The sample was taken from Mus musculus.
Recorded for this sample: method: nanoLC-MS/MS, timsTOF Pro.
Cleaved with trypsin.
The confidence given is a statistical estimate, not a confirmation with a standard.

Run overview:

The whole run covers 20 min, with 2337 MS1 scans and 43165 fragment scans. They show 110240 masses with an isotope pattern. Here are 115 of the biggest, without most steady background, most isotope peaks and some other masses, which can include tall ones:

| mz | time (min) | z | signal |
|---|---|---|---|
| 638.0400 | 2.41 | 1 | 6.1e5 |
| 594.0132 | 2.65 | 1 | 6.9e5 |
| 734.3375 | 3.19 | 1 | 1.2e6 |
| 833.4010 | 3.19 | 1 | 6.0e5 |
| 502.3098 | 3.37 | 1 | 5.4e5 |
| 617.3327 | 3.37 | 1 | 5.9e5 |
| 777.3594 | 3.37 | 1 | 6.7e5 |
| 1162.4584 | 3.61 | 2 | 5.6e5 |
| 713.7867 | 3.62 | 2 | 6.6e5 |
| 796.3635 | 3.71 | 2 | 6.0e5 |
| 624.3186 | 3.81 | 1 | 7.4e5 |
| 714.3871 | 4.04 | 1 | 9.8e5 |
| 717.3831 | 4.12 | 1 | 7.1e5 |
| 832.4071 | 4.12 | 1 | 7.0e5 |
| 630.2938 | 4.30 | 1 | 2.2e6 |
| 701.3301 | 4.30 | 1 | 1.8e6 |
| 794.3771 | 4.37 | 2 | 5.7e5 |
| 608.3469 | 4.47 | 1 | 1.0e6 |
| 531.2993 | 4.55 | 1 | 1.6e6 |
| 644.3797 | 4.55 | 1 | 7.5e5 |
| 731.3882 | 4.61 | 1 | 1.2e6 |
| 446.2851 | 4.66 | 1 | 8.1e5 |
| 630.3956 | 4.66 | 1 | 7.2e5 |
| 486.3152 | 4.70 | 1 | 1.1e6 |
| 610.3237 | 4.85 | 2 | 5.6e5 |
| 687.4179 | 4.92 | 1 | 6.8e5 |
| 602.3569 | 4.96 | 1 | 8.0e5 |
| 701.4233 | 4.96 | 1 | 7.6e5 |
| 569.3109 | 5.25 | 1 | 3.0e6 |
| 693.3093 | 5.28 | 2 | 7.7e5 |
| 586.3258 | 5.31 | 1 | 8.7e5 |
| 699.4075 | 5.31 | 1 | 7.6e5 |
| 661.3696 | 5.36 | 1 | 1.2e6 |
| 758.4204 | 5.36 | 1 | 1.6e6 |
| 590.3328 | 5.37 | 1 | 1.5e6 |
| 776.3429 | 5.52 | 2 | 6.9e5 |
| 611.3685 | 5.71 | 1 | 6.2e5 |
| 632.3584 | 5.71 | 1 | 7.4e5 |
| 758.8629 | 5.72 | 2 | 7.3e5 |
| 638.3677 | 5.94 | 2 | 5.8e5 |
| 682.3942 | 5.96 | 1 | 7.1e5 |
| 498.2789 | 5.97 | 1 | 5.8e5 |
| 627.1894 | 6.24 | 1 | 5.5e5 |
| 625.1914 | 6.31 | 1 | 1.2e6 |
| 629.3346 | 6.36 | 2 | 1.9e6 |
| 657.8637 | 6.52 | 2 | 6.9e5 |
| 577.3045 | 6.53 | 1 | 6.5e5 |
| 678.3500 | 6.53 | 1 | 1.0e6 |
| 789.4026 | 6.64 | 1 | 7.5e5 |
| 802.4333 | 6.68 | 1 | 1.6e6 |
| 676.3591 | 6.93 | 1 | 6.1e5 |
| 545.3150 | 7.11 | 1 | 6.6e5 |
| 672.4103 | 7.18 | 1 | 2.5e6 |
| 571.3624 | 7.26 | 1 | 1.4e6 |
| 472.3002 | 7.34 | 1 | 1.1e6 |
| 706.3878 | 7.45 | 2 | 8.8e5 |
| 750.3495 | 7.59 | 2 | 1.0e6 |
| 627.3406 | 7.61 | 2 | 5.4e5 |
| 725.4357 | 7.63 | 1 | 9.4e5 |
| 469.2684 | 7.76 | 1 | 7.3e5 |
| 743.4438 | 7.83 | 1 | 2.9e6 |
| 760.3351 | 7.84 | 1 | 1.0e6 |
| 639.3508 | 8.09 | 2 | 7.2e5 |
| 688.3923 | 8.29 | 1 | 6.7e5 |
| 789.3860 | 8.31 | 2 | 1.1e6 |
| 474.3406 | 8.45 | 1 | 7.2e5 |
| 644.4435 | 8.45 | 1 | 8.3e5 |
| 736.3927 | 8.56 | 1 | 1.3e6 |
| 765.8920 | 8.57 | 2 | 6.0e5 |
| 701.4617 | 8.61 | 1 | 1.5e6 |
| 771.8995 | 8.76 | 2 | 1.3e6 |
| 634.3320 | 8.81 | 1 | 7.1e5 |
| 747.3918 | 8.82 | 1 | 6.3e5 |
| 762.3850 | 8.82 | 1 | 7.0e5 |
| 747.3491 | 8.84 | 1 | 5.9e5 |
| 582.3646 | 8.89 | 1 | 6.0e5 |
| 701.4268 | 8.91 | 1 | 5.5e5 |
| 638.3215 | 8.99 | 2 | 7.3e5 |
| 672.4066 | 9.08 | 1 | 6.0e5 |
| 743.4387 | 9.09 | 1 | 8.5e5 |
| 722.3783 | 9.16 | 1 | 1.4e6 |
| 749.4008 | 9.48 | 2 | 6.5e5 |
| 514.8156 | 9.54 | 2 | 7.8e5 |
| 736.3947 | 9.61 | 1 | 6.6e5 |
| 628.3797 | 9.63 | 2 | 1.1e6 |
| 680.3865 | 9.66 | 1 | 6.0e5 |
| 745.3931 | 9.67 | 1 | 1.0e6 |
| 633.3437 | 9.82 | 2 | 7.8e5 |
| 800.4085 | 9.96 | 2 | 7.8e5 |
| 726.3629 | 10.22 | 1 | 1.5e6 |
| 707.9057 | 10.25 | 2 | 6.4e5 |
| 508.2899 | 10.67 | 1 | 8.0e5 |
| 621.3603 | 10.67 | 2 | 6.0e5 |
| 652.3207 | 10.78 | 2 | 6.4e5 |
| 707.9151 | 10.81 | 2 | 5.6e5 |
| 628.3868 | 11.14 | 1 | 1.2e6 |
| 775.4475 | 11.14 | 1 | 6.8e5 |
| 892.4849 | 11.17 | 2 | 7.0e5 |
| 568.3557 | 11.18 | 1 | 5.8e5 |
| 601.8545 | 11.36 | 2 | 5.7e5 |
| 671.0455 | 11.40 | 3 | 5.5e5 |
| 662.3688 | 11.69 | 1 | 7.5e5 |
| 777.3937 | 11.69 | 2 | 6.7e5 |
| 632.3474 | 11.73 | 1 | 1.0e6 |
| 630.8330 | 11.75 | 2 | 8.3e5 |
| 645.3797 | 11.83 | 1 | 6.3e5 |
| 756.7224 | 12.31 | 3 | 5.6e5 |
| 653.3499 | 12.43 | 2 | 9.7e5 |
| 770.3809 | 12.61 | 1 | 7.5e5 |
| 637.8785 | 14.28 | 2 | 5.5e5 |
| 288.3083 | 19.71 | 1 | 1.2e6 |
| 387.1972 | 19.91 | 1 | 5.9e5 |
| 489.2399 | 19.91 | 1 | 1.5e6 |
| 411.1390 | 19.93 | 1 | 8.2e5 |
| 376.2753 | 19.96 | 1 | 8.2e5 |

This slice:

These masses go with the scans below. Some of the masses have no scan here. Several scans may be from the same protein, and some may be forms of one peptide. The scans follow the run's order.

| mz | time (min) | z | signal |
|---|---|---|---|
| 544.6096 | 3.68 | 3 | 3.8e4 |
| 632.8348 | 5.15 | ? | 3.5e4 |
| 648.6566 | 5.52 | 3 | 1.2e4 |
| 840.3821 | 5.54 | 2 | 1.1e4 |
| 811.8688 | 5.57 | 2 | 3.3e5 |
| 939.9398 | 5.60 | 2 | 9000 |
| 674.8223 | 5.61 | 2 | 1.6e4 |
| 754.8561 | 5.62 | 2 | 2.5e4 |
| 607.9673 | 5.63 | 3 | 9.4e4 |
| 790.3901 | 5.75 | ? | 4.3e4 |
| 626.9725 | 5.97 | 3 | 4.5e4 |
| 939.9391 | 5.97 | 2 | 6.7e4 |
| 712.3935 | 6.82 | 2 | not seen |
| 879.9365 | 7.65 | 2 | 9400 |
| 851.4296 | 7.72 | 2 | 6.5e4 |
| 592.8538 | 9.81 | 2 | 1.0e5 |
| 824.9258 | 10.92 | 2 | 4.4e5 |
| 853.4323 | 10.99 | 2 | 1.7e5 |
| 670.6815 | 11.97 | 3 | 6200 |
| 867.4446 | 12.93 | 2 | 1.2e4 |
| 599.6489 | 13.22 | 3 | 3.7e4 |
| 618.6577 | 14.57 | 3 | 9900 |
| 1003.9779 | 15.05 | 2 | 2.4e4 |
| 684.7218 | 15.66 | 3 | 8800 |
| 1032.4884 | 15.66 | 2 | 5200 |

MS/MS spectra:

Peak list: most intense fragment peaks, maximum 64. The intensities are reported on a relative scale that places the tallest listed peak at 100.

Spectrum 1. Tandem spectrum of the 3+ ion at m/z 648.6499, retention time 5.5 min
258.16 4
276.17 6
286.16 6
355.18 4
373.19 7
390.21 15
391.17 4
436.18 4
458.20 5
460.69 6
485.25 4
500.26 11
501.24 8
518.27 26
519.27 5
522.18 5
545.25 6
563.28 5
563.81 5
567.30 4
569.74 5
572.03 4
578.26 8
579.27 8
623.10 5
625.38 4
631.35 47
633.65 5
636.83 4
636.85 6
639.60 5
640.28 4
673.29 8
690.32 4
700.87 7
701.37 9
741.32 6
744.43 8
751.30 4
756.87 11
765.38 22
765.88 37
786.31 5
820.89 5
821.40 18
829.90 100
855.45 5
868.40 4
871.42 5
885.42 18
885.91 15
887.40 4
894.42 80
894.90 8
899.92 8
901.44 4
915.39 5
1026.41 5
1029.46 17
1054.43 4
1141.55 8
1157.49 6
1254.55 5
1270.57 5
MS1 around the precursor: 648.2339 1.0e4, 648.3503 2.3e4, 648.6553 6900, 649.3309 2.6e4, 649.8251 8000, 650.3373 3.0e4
Peak labels:
631.35	y5
744.43	y6 +I
700.87	y11(2+)
765.38	y12(2+) +E
829.90	y13(2+) +E
894.42	y14(2+) +E
855.45	y7-17
485.25	y8-17(2+)
756.87	y12-17(2+)
820.89	y13-18(2+)
821.40	y13-17(2+)
885.42	y14-18(2+)
885.91	y14-17(2+)
1054.43	b8-18
701.37	y11(2+)+i
765.88	y12(2+)+i
Hits:
- [Carbamidomethyl]-VEEEEERNQILQNEK | 0.40

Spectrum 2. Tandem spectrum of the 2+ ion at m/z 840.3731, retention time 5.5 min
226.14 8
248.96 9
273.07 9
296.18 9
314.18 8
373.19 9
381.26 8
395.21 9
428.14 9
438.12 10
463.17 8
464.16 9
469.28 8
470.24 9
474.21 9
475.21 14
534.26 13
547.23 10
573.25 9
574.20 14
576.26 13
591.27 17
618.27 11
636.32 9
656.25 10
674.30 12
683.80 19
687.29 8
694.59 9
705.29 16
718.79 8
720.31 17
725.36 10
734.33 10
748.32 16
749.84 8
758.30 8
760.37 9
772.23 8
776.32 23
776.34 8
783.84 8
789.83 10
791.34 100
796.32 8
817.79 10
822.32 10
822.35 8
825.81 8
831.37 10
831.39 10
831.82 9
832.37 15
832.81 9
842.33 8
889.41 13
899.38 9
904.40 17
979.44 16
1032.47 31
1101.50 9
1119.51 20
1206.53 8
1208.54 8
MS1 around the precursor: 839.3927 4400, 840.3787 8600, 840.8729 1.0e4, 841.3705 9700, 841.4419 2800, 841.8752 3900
Peak labels:
591.27	y4
720.31	y5 +E
791.34	y6 +A
1032.47	y8 +QL
1119.51	y9 +S
1206.53	y10 +S
683.80	y11(2+) +C[Carbamidomethyl]
748.32	y12(2+) +E
783.84	y13(2+) +A
474.21	b4
776.32	b7 +SSQ
889.41	b8 +L
573.25	y4-18
1101.50	y9-18
758.30	b7-18
831.37	p-18(2+)
574.20	int EEEE[Carbamidomethyl]
Hits:
- IAEC[Carbamidomethyl]SSQLAEEEE[Carbamidomethyl]K | 0.25
- IAEC[Carbamidomethyl]SSQLAEE[Carbamidomethyl]EEK | 0.25
- IAEC[Carbamidomethyl]SSQLAEEE[Carbamidomethyl]EK | 0.25

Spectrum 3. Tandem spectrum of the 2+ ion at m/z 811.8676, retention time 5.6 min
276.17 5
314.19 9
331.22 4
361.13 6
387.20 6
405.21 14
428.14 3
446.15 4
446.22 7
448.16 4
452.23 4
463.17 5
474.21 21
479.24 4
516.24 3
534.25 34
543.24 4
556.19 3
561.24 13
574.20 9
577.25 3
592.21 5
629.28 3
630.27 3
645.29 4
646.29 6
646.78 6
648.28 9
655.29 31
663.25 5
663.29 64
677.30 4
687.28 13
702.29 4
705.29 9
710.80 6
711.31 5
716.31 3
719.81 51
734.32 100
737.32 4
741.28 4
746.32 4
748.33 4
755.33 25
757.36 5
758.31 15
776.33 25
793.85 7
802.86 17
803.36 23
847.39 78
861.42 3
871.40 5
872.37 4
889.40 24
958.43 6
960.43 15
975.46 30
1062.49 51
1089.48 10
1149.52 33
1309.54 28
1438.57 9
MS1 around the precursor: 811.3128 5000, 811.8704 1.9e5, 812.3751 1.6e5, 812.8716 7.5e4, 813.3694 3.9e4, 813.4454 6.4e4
Peak labels:
663.29	y5
734.32	y6 +A
847.39	y7 +L
975.46	y8 +Q
1062.49	y9 +S
1149.52	y10 +S
1309.54	y11 +C[Carbamidomethyl]
655.29	y11(2+)
719.81	y12(2+) +E
755.33	y13(2+) +A
561.24	b5
648.28	b6 +S
776.33	b7 +Q
889.40	b8 +L
960.43	b9 +A
1089.48	b10 +E
516.24	y4-18
716.31	y6-18
958.43	y8-17
646.29	y11-18(2+)
646.78	y11-17(2+)
710.80	y12-18(2+)
746.32	y13-18(2+)
758.31	b7-18
871.40	b8-18
872.37	b8-17
748.33	a7
802.86	p-18(2+)
803.36	p-17(2+)
Hits:
- IAEC[Carbamidomethyl]SSQLAEEEEK | 0.99

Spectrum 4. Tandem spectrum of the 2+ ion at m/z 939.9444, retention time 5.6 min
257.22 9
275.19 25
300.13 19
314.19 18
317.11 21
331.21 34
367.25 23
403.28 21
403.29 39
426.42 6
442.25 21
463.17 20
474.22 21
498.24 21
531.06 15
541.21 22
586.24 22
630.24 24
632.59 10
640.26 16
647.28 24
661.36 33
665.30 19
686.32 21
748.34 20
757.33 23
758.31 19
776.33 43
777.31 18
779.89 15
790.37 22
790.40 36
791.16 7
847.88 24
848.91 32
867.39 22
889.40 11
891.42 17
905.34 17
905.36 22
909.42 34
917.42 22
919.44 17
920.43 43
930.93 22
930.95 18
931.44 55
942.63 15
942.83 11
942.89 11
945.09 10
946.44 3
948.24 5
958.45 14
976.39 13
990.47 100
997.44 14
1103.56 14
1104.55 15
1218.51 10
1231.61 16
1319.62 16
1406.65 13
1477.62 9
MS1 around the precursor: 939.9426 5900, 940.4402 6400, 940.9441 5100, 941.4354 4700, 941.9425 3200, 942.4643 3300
Peak labels:
661.36	y5
790.40	y6 +E
919.44	y7 +E
990.47	y8 +A
1103.56	y9 +L
1231.61	y10 +Q
847.88	y14(2+)
776.33	b7
889.40	b8 +L
758.31	b7-18
930.93	p-18(2+)
931.44	p-17(2+)
1104.55	y9+i
Hits:
- IAEC[Carbamidomethyl]SSQLAEEE[Carbamidomethyl]EKAK | 0.15
- IAEC[Carbamidomethyl]SSQLAEEEE[Carbamidomethyl]KAK | 0.15
- IAEC[Carbamidomethyl]SSQLAEEEEK[Carbamidomethyl]AK | 0.10

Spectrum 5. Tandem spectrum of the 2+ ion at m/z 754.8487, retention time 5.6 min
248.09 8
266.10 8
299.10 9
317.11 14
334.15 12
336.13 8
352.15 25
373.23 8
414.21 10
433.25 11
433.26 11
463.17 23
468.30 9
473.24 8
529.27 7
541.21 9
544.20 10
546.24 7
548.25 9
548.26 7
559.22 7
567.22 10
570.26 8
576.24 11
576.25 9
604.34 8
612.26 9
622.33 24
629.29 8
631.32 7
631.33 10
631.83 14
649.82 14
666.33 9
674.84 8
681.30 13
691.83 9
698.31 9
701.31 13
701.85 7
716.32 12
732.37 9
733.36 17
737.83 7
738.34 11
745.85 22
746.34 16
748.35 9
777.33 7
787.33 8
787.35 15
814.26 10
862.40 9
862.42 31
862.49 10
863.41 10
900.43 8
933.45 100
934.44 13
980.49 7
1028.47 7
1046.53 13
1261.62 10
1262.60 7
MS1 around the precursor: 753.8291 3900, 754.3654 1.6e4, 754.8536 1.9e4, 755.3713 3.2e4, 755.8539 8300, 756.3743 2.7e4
Peak labels:
862.42	y7
933.45	y8 +A
1046.53	y9 +L
1261.62	y11 +SQ
631.32	y11(2+)
674.84	y12(2+) +S
463.17	b4
576.24	b5 +L
666.33	y12-17(2+)
559.22	b5-17
548.25	a5
745.85	p-18(2+)
746.34	p-17(2+)
Hits:
- C[Carbamidomethyl]SSQLAEEEEKAK | 0.75

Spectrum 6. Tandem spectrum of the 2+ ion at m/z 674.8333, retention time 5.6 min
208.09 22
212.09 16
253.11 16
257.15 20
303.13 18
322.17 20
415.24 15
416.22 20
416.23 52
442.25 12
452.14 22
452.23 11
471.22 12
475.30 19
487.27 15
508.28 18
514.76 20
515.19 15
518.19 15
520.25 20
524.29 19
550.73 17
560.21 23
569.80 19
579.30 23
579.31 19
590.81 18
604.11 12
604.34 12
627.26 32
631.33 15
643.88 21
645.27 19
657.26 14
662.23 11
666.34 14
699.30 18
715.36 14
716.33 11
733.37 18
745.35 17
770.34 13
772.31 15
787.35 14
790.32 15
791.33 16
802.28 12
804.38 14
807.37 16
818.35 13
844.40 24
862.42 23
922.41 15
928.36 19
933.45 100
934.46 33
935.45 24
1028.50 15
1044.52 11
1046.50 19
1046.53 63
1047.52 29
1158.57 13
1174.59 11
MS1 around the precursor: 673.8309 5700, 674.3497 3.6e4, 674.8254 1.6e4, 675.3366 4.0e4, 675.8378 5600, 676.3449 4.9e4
Peak labels:
604.34	y5
733.37	y6 +E
862.42	y7 +E
933.45	y8 +A
1046.53	y9 +L
1174.59	y10 +Q
303.13	b3 +SSQ
745.35	b7
715.36	y6-18
844.40	y7-18
514.76	y9-18(2+)
579.30	y10-17(2+)
Hits:
- SSQLAEEEEKAK | 0.99

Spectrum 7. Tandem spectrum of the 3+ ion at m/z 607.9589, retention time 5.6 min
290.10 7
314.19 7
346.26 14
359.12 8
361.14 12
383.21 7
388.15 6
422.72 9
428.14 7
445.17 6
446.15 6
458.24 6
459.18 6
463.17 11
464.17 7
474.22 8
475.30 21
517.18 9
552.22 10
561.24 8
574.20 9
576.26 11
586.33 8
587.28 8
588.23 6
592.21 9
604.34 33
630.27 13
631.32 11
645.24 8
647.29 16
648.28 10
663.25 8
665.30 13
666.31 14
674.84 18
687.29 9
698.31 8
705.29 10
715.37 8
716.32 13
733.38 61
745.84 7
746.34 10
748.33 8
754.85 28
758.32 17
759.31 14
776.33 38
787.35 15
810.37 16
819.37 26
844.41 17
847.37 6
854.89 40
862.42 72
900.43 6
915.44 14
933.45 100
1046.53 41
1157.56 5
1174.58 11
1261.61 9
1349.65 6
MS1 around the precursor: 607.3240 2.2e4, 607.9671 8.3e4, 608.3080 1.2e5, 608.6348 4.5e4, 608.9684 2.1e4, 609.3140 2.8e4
Relative to scan 3, the neutral mass is about 199.13 Da heavier. Shared peaks include that scan's b5 and b7. Shifted by that mass: that scan's y5 to 862.42 (y7 here), y6 to 933.45 (y8 here), y7 to 1046.53 (y9 here), y8 to 1174.58 (y10 here), y9 to 1261.61 (y11 here).
Peak labels:
604.34	y5
733.38	y6 +E
862.42	y7 +E
933.45	y8 +A
1046.53	y9 +L
1174.58	y10 +Q
1261.61	y11 +S
631.32	y11(2+)
674.84	y12(2+) +S
754.85	y13(2+) +C[Carbamidomethyl]
819.37	y14(2+) +E
854.89	y15(2+) +A
561.24	b5
776.33	b7 +SQ
586.33	y5-18
715.37	y6-18
844.41	y7-18
915.44	y8-18
1157.56	y10-17
666.31	y12-17(2+)
745.84	y13-18(2+)
746.34	y13-17(2+)
810.37	y14-18(2+)
630.27	b6-18
758.32	b7-18
759.31	b7-17
748.33	a7
517.18	int EEEE
Hits:
- IAEC[Carbamidomethyl]SSQLAEEEEKAK | 0.99

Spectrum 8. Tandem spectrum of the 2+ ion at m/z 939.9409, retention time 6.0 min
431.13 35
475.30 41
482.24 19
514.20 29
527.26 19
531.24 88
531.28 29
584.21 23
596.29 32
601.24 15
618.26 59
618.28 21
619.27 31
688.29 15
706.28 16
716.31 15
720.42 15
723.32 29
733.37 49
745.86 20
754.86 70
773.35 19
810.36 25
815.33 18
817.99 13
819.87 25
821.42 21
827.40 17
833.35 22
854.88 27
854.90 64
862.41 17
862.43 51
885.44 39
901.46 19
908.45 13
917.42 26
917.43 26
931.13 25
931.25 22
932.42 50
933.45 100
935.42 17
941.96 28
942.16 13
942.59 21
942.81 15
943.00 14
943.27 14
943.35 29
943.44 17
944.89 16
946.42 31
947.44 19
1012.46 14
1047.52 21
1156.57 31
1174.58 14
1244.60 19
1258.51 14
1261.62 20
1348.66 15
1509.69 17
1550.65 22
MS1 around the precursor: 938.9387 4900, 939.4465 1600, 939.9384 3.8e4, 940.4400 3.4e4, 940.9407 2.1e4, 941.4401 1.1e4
Against scan 7, this peptide measures about 57.01 Da heavier. Recurring here: that scan's y6, y7, y8, y10, y11, y13(2+) and y15(2+). Moved by the same mass: that scan's b5 to 618.26, b7 to 833.35.
Peak labels:
733.37	y6
862.41	y7 +E
933.45	y8 +A
1174.58	y10 +QL
1261.62	y11 +S
1348.66	y12 +S
754.86	y13(2+) +C[Carbamidomethyl]
854.90	y15(2+) +AE
618.26	b5
833.35	b7 +SQ
946.42	b8 +L
1156.57	y10-18
1244.60	y11-17
745.86	y13-18(2+)
810.36	y14-18(2+)
815.33	b7-18
1258.51	b11-17
Hits:
- [Carbamidomethyl]-IAEC[Carbamidomethyl]SSQLAEEEEKAK | 0.70

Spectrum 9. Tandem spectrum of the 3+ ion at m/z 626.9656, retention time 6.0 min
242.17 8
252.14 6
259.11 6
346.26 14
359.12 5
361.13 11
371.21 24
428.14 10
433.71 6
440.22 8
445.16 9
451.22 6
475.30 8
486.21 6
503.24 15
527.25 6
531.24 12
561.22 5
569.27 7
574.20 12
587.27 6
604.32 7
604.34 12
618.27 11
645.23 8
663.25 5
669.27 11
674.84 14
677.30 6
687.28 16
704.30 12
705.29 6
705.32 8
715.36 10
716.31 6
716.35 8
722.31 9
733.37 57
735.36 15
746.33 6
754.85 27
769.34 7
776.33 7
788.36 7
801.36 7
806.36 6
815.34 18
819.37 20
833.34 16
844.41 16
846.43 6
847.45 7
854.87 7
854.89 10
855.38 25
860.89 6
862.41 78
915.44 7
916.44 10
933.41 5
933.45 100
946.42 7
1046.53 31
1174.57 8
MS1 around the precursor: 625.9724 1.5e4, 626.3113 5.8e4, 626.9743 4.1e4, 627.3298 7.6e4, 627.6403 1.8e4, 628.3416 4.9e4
Relative to scan 7, the neutral mass is about 57.02 Da heavier. Recurring here: that scan's y7, y8, y9, y10, y12(2+), y13(2+), y14(2+) and y15(2+). Shifted by that mass: scan 7's b5 to 618.27, b7 to 833.34.
Peak labels:
604.32	y5
733.37	y6 +E
862.41	y7 +E
933.45	y8 +A
1046.53	y9 +L
1174.57	y10 +Q
674.84	y12(2+) +SS
754.85	y13(2+) +C[Carbamidomethyl]
819.37	y14(2+) +E
854.89	y15(2+) +A
618.27	b5
705.29	b6 +S
833.34	b7 +Q
946.42	b8 +L
715.36	y6-18
716.35	y6-17
844.41	y7-18
915.44	y8-18
916.44	y8-17
746.33	y13-17(2+)
687.28	b6-18
815.34	b7-18
Hits:
- [Carbamidomethyl]-IAEC[Carbamidomethyl]SSQLAEEEEKAK | 0.85

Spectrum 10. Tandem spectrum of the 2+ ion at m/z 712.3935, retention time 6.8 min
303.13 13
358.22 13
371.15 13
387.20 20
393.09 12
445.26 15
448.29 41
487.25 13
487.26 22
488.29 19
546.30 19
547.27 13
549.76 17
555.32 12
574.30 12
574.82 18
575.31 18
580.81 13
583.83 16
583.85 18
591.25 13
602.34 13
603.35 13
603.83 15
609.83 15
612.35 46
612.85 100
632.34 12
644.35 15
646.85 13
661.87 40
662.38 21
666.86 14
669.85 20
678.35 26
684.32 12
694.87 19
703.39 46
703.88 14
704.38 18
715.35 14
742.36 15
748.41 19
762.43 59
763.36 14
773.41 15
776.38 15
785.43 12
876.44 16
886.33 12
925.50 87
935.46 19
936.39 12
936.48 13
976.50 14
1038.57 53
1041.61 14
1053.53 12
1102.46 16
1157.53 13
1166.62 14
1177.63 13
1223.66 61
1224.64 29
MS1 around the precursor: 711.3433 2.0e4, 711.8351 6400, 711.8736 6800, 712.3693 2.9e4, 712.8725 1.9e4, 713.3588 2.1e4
Peak labels:
762.43	y6
925.50	y7 +Y
1038.57	y8 +L
1166.62	y9 +Q
583.83	y9(2+)
1223.66	y10 +G
612.35	y10(2+)
661.87	y11(2+) +V
976.50	b8
574.82	y9-18(2+)
575.31	y9-17(2+)
603.83	y10-17(2+)
644.35	b6-18
773.41	b7-17
703.39	p-18(2+)
703.88	p-17(2+)
704.38	p-17(2+)+i
Hits:
- TVGQLYKE[Carbamidomethyl]SLTK | 0.45
- TVGQLYK[Carbamidomethyl]ESLTK | 0.30

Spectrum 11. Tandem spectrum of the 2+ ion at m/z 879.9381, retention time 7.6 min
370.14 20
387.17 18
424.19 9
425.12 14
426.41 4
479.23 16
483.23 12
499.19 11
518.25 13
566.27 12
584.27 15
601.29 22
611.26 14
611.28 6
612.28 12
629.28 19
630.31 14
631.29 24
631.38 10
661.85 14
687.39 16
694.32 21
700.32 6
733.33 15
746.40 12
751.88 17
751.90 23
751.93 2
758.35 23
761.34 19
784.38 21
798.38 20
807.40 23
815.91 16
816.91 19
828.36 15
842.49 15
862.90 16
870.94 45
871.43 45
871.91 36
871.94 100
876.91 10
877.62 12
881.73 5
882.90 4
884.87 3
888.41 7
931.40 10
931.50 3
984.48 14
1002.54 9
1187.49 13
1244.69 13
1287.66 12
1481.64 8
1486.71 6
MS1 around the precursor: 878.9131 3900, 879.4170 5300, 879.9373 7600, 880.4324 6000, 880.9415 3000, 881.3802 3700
Peak labels:
631.38	y5
746.40	y6 +D
931.50	y7 +K[Carbamidomethyl]
1002.54	y8 +A
815.91	y13(2+)
629.28	b5
828.36	b7 +QA
807.40	y13-17(2+)
611.26	b5-18
798.38	b13-17(2+)
870.94	p-18(2+)
871.43	p-17(2+)
Hits:
- QEEELQAK[Carbamidomethyl]DEELLK | 0.30
- QEEELQAKD[Carbamidomethyl]EELLK | 0.10

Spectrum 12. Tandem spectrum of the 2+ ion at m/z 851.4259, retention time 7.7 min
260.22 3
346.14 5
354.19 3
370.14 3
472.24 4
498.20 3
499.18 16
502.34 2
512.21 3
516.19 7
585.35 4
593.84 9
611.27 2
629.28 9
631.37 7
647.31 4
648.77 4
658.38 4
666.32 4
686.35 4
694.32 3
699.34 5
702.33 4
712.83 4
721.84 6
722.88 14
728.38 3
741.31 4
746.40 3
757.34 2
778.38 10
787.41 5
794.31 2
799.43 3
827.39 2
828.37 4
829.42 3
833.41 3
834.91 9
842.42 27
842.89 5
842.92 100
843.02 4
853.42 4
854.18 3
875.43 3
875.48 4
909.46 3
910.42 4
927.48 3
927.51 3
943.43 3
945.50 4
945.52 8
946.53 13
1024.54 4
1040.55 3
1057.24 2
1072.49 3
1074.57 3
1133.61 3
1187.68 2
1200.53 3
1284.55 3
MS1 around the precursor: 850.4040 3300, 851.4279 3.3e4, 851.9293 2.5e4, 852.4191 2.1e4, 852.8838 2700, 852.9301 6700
Peak labels:
631.37	y5
746.40	y6 +D
945.52	y8 +AK
593.84	y10(2+) +LQ
722.88	y12(2+) +EE
787.41	y13(2+) +E
516.19	b4
629.28	b5 +L
757.34	b6 +Q
828.37	b7 +A
1200.53	b10 +KDE
721.84	b12(2+) +EL
778.38	b13(2+) +L
728.38	y6-18
927.51	y8-18
499.18	b4-17
611.27	b5-18
712.83	b12-18(2+)
842.42	p-18(2+)
842.92	p-17(2+)
Hits:
- QEEELQAKDEELLK | 0.99

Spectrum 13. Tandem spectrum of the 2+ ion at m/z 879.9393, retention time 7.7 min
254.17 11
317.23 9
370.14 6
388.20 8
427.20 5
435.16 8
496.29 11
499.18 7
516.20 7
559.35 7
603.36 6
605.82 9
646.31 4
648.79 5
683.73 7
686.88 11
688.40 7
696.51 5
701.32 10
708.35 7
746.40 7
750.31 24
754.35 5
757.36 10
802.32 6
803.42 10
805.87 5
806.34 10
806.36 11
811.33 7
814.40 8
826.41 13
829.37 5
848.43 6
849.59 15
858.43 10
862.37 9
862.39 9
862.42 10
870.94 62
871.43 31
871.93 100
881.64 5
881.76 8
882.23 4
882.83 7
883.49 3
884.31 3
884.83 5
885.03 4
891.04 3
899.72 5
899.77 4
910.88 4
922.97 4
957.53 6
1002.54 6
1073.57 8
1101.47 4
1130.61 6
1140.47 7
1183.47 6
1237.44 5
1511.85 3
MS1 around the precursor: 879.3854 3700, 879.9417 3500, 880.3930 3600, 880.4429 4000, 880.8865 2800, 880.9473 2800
Compared with scan 12, the neutral mass is about 57.03 Da heavier. The peaks in common include that scan's b4. Moved by the same mass: that scan's y5 to 688.40, y6 to 803.42, y8 to 1002.54.
Peak labels:
559.35	y4
688.40	y5 +E
803.42	y6 +D
1002.54	y8 +AK
1130.61	y9 +Q
686.88	y11(2+) +EL
516.20	b4
870.94	p-18(2+)
871.43	p-17(2+)
Hits:
- QEEELQAKDEE[Carbamidomethyl]LLK | 0.60
- QEEELQAKDE[Carbamidomethyl]ELLK | 0.05

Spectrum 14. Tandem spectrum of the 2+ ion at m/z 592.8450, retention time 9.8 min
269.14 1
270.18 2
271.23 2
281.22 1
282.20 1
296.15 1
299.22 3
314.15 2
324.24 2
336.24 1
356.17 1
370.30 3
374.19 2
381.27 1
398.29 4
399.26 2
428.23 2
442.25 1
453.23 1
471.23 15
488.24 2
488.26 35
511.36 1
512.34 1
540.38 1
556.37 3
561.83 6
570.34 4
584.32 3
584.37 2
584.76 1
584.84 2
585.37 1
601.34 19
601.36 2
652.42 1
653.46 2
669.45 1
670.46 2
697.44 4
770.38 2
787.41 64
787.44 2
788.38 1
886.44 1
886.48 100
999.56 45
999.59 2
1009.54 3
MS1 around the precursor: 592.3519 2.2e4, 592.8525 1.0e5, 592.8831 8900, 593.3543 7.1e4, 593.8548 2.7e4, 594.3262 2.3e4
Peak labels:
488.24	y4
601.34	y5 +I
787.41	y6 +W
886.48	y7 +V
999.56	y8 +L
697.44	b5
584.32	y5-17
770.38	y6-17
669.45	a5
Hits:
- [Carbamidomethyl]-KLVWIPSER | 0.65
- K[Carbamidomethyl]LVWIPSER | 0.25

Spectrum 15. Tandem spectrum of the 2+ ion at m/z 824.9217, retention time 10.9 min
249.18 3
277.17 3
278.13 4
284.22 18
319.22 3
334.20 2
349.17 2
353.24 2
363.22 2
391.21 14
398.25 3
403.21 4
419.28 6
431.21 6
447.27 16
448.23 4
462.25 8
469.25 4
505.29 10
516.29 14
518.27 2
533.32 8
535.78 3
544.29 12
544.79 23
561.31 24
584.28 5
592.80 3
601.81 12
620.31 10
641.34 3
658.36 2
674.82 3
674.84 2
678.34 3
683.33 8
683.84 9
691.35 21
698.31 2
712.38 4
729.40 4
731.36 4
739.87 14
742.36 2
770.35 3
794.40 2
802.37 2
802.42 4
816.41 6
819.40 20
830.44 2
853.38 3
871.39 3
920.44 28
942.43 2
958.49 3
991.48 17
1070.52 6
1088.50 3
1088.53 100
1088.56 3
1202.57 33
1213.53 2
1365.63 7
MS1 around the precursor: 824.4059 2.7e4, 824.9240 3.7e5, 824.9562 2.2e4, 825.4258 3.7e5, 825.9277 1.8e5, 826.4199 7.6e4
Peak labels:
620.31	y5
691.35	y6 +A
819.40	y7 +Q
920.44	y8 +T
991.48	y9 +A
1088.53	y10 +P
1202.57	y11 +N
601.81	y11(2+)
1365.63	y12 +Y
683.33	y12(2+)
739.87	y13(2+) +I
561.31	b5
658.36	b6 +P
729.40	b7 +A
830.44	b8 +T
958.49	b9 +Q
802.37	y7-17
1070.52	y10-18
592.80	y11-18(2+)
674.82	y12-17(2+)
731.36	y13-17(2+)
641.34	b6-17
712.38	b7-17
816.41	p-17(2+)
683.84	y12(2+)+i
Hits:
- AVIYNPATQADWTAK | 0.99

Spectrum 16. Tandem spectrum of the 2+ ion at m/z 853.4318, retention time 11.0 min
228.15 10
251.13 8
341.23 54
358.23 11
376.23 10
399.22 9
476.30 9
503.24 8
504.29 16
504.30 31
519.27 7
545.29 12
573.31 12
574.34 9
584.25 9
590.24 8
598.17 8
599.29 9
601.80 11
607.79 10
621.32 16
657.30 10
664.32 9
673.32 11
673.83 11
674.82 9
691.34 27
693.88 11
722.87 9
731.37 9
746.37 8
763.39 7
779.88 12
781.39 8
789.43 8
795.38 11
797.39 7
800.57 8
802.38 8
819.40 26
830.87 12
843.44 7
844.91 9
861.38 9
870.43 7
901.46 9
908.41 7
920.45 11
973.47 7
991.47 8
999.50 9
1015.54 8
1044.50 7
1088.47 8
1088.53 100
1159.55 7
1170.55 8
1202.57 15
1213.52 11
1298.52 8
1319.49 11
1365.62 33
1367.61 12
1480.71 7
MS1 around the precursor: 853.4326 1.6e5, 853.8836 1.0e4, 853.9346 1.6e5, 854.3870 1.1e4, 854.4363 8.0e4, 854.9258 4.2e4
Compared with scan 15, the neutral mass is about 57.02 Da heavier. The peaks in common include that scan's y6, y7, y8, y9, y10, y11, y11(2+) and y12.
Peak labels:
691.34	y6
819.40	y7 +Q
920.45	y8 +T
991.47	y9 +A
1088.53	y10 +P
1202.57	y11 +N
601.80	y11(2+)
1365.62	y12 +Y
504.29	b4
1015.54	b9
673.32	y6-18
802.38	y7-17
973.47	y9-18
674.82	y12-17(2+)
870.43	b8-17
844.91	p-17(2+)
Hits:
- [Carbamidomethyl]-AVIYNPATQADWTAK | 0.70

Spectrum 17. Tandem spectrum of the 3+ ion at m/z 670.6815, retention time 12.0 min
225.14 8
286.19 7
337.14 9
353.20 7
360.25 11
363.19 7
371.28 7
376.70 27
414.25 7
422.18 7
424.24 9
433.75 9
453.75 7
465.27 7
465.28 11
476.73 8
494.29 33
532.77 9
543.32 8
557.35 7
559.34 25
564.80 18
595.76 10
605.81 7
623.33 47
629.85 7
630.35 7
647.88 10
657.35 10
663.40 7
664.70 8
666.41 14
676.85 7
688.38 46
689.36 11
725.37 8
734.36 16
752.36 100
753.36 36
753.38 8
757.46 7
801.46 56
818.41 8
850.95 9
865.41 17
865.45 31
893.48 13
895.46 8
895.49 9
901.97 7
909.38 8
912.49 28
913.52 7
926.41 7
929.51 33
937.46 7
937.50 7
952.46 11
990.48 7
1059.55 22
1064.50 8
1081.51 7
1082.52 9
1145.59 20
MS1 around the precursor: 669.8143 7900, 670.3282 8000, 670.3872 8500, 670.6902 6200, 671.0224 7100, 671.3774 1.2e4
Peak labels:
559.34	y4
688.38	y5 +E
801.46	y6 +L
929.51	y7 +Q
465.27	y7(2+)
1145.59	y9 +SE
850.95	y14(2+)
623.33	b6
752.36	b7 +E
865.45	b8 +L
952.46	b9 +S
476.73	b9(2+)
1081.51	b10 +E
414.25	y3-17
912.49	y7-17
734.36	b7-18
1082.52	b10+i
Hits:
- HATALEELSEQLEQAK[Carbamidomethyl]R | 0.65
- HATALEELSEQLE[Carbamidomethyl]QAKR | 0.05

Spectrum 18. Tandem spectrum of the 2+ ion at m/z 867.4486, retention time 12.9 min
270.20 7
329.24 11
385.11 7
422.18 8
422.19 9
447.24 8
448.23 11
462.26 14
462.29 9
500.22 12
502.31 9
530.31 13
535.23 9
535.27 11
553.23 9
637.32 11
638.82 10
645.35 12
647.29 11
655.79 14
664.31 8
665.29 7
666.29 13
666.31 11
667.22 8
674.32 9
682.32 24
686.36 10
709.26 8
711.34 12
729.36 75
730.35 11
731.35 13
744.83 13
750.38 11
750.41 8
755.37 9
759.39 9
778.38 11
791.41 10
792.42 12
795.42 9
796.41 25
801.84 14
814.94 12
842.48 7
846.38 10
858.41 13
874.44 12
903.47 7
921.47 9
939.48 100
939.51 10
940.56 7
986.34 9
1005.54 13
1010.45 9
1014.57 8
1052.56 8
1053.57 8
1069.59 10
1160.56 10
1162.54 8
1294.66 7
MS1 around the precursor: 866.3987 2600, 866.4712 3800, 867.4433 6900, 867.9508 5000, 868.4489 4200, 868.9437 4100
Peak labels:
729.36	y6
939.48	y8 +PI
1052.56	y9 +I
682.32	b6
795.42	b7 +I
1005.54	b9 +PI
711.34	y6-18
921.47	y8-18
664.31	b6-18
665.29	b6-17
778.38	b7-17
874.44	b8-18
Hits:
- FLSNGYIPIPGQQD[Carbamidomethyl]K | 0.35

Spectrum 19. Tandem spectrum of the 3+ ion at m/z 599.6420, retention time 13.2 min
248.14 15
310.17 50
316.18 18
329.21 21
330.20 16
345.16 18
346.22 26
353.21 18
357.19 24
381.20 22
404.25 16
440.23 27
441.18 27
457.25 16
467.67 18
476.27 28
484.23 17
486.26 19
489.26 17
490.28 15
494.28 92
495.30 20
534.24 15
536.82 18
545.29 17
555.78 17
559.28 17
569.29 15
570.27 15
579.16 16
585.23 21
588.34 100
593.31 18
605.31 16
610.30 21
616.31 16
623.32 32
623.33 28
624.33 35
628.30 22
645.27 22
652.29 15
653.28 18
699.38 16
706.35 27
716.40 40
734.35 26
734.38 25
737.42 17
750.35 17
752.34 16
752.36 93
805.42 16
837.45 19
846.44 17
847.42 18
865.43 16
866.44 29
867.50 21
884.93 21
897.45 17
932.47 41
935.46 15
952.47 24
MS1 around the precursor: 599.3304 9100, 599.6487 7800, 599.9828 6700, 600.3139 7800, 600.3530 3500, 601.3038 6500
Peak labels:
588.34	y5
716.40	y6 +Q
932.47	y8 +SE
623.32	b6
752.36	b7 +E
865.43	b8 +L
952.47	b9 +S
457.25	y4-18
605.31	b6-18
734.35	b7-18
847.42	b8-18
837.45	a8
Hits:
- HATALEELSEQLEQAK | 0.90

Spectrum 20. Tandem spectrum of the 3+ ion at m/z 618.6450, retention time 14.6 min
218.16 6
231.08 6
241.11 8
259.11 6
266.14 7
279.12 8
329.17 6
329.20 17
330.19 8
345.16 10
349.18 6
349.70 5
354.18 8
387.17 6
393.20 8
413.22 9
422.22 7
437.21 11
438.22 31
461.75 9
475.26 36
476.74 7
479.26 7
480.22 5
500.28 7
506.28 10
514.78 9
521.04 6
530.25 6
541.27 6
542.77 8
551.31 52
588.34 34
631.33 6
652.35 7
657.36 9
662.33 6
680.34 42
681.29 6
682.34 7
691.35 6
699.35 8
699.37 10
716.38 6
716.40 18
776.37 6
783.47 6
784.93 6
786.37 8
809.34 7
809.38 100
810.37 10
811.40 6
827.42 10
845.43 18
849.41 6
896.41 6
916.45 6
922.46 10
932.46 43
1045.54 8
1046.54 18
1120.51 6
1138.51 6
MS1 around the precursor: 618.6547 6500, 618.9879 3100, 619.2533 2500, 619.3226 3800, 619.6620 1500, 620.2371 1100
Peak labels:
588.34	y5
716.40	y6 +Q
845.43	y7 +E
932.46	y8 +S
1045.54	y9 +L
680.34	b6
809.38	b7 +E
922.46	b8 +L
699.37	y6-17
827.42	y7-18
662.33	b6-18
1120.51	b10-18
810.37	b14-17(2+)
Hits:
- [Carbamidomethyl]-HATALEELSEQLEQAK | 0.30
- H[Carbamidomethyl]ATALEELSEQLEQAK | 0.05

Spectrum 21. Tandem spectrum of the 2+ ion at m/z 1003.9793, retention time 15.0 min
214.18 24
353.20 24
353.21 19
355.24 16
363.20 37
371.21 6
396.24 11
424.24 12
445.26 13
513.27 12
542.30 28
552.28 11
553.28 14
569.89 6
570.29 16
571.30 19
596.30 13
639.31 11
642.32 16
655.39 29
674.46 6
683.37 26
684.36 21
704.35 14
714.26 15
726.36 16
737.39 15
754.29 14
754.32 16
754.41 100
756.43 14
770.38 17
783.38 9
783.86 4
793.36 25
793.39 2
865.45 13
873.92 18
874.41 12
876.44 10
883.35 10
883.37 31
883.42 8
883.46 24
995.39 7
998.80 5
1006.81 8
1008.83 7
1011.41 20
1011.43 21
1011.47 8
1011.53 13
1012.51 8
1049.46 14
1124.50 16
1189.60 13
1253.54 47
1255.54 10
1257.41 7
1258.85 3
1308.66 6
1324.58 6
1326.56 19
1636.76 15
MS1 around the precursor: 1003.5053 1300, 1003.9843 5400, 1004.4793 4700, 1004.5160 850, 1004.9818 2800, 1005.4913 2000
Peak labels:
639.31	y5
754.32	y6 +D
883.37	y7 +E
1011.43	y8 +Q
1124.50	y9 +L
1253.54	y10 +E
1324.58	y11 +A
783.38	y13(2+) +QI
1636.76	y14 +A
570.29	b5
683.37	b6 +I
754.41	b7 +A
883.46	b8 +E
873.92	y15-18(2+)
874.41	y15-17(2+)
552.28	b5-18
737.39	b7-17
865.45	b8-18
Hits:
- ELQAQIAELQEDFESEK | 0.99

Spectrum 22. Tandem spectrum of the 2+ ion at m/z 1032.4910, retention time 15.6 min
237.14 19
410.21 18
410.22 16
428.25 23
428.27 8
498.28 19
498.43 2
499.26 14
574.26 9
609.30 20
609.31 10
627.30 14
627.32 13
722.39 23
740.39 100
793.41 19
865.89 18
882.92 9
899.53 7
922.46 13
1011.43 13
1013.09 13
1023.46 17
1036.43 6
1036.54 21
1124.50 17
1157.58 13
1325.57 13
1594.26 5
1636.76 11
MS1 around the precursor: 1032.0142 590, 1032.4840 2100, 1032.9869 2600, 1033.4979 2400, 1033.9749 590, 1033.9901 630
Peak labels:
1011.43	y8
1124.50	y9 +L
1636.76	y14
882.92	y15(2+) +Q
499.26	b4
627.30	b5 +Q
740.39	b6 +I
410.21	b3-18
609.30	b5-18
722.39	b6-18
793.41	b7-18
922.46	b8-18
1036.54	b9-17
Hits:
- [Carbamidomethyl]-ELQAQIAELQEDFESEK | 0.35

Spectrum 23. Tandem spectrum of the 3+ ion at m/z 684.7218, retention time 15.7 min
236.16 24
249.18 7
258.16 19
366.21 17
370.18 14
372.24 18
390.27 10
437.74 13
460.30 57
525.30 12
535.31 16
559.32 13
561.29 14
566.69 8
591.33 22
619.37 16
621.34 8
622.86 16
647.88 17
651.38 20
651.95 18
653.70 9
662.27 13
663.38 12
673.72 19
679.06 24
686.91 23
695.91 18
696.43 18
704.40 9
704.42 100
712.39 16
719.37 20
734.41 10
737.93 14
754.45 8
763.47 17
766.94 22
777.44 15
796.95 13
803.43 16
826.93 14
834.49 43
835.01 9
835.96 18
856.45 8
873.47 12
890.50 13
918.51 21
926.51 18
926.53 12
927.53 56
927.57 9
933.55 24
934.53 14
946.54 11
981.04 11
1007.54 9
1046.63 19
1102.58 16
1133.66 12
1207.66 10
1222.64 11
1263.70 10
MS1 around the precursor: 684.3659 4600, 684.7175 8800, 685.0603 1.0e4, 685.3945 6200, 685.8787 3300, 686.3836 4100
Peak labels:
591.33	y5
704.42	y6 +L
933.55	y8 +TK
1046.63	y9 +L
1133.66	y10 +S
695.91	y12(2+) +KE
777.44	y13(2+) +Y
926.51	y16(2+) +GQL
796.95	b14(2+)
622.86	y11-18(2+)
686.91	y12-18(2+)
1102.58	b10-17
679.06	p-17(3+)
Hits:
- TVGQLYKESLTKLMATLR | 0.99

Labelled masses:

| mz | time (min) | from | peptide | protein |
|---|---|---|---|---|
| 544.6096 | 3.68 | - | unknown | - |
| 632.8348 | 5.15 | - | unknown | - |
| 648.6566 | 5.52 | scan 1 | [Carbamidomethyl]-VEEEEERNQILQNEK (only a guess) | Myh10, if the peptide is right |
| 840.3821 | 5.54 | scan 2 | IAEC[Carbamidomethyl]SSQLAEEEE[Carbamidomethyl]K (only a guess) | Myh10, if the peptide is right |
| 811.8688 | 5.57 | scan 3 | IAEC[Carbamidomethyl]SSQLAEEEEK | Myh10 |
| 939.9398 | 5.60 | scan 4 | IAEC[Carbamidomethyl]SSQLAEEE[Carbamidomethyl]EKAK (only a guess) | Myh10, if the peptide is right |
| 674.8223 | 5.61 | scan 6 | SSQLAEEEEKAK | Myh10 |
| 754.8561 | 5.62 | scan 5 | C[Carbamidomethyl]SSQLAEEEEKAK (uncertain) | Myh10, if the peptide is right |
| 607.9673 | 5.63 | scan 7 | IAEC[Carbamidomethyl]SSQLAEEEEKAK | Myh10 |
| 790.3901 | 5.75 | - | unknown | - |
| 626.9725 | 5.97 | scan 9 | [Carbamidomethyl]-IAEC[Carbamidomethyl]SSQLAEEEEKAK | Myh10 |
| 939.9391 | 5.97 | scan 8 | [Carbamidomethyl]-IAEC[Carbamidomethyl]SSQLAEEEEKAK (uncertain) | Myh10, if the peptide is right |
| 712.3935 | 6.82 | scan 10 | TVGQLYKE[Carbamidomethyl]SLTK (only a guess) | Myh10, if the peptide is right |
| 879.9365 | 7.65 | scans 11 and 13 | QEEELQAKDEE[Carbamidomethyl]LLK (uncertain) | Myh10, if the peptide is right |
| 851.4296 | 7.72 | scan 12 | QEEELQAKDEELLK | Myh10 |
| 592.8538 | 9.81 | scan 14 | [Carbamidomethyl]-KLVWIPSER (site uncertain) | Myh10 |
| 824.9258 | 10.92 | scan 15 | AVIYNPATQADWTAK | Myh10 |
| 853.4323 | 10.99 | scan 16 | [Carbamidomethyl]-AVIYNPATQADWTAK (uncertain) | Myh10, if the peptide is right |
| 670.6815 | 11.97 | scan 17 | HATALEELSEQLEQAK[Carbamidomethyl]R (uncertain) | Myh10, if the peptide is right |
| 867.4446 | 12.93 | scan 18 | FLSNGYIPIPGQQD[Carbamidomethyl]K (only a guess) | Myh10, if the peptide is right |
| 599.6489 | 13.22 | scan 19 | HATALEELSEQLEQAK | Myh10 |
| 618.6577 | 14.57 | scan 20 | [Carbamidomethyl]-HATALEELSEQLEQAK (only a guess) | Myh10, if the peptide is right |
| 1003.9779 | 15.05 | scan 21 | ELQAQIAELQEDFESEK | Myh10 |
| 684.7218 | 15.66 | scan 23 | TVGQLYKESLTKLMATLR | Myh10 |
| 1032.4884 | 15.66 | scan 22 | [Carbamidomethyl]-ELQAQIAELQEDFESEK (only a guess) | Myh10, if the peptide is right |

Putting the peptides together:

- Scans 3, 6, 7, 9, 12, 14, 15, 19, 21 and 23: 9 peptides of Myosin-10 (Myh10, Q61879). These scans cover residues 19-42, 652-669, 850-863, 1008-1023, 1115-1131 and 1201-1216 of its 1976 residues. Scans 1, 2, 4, 5, 8, 10, 11, 13, 16, 17, 18, 20 and 22 may belong here too.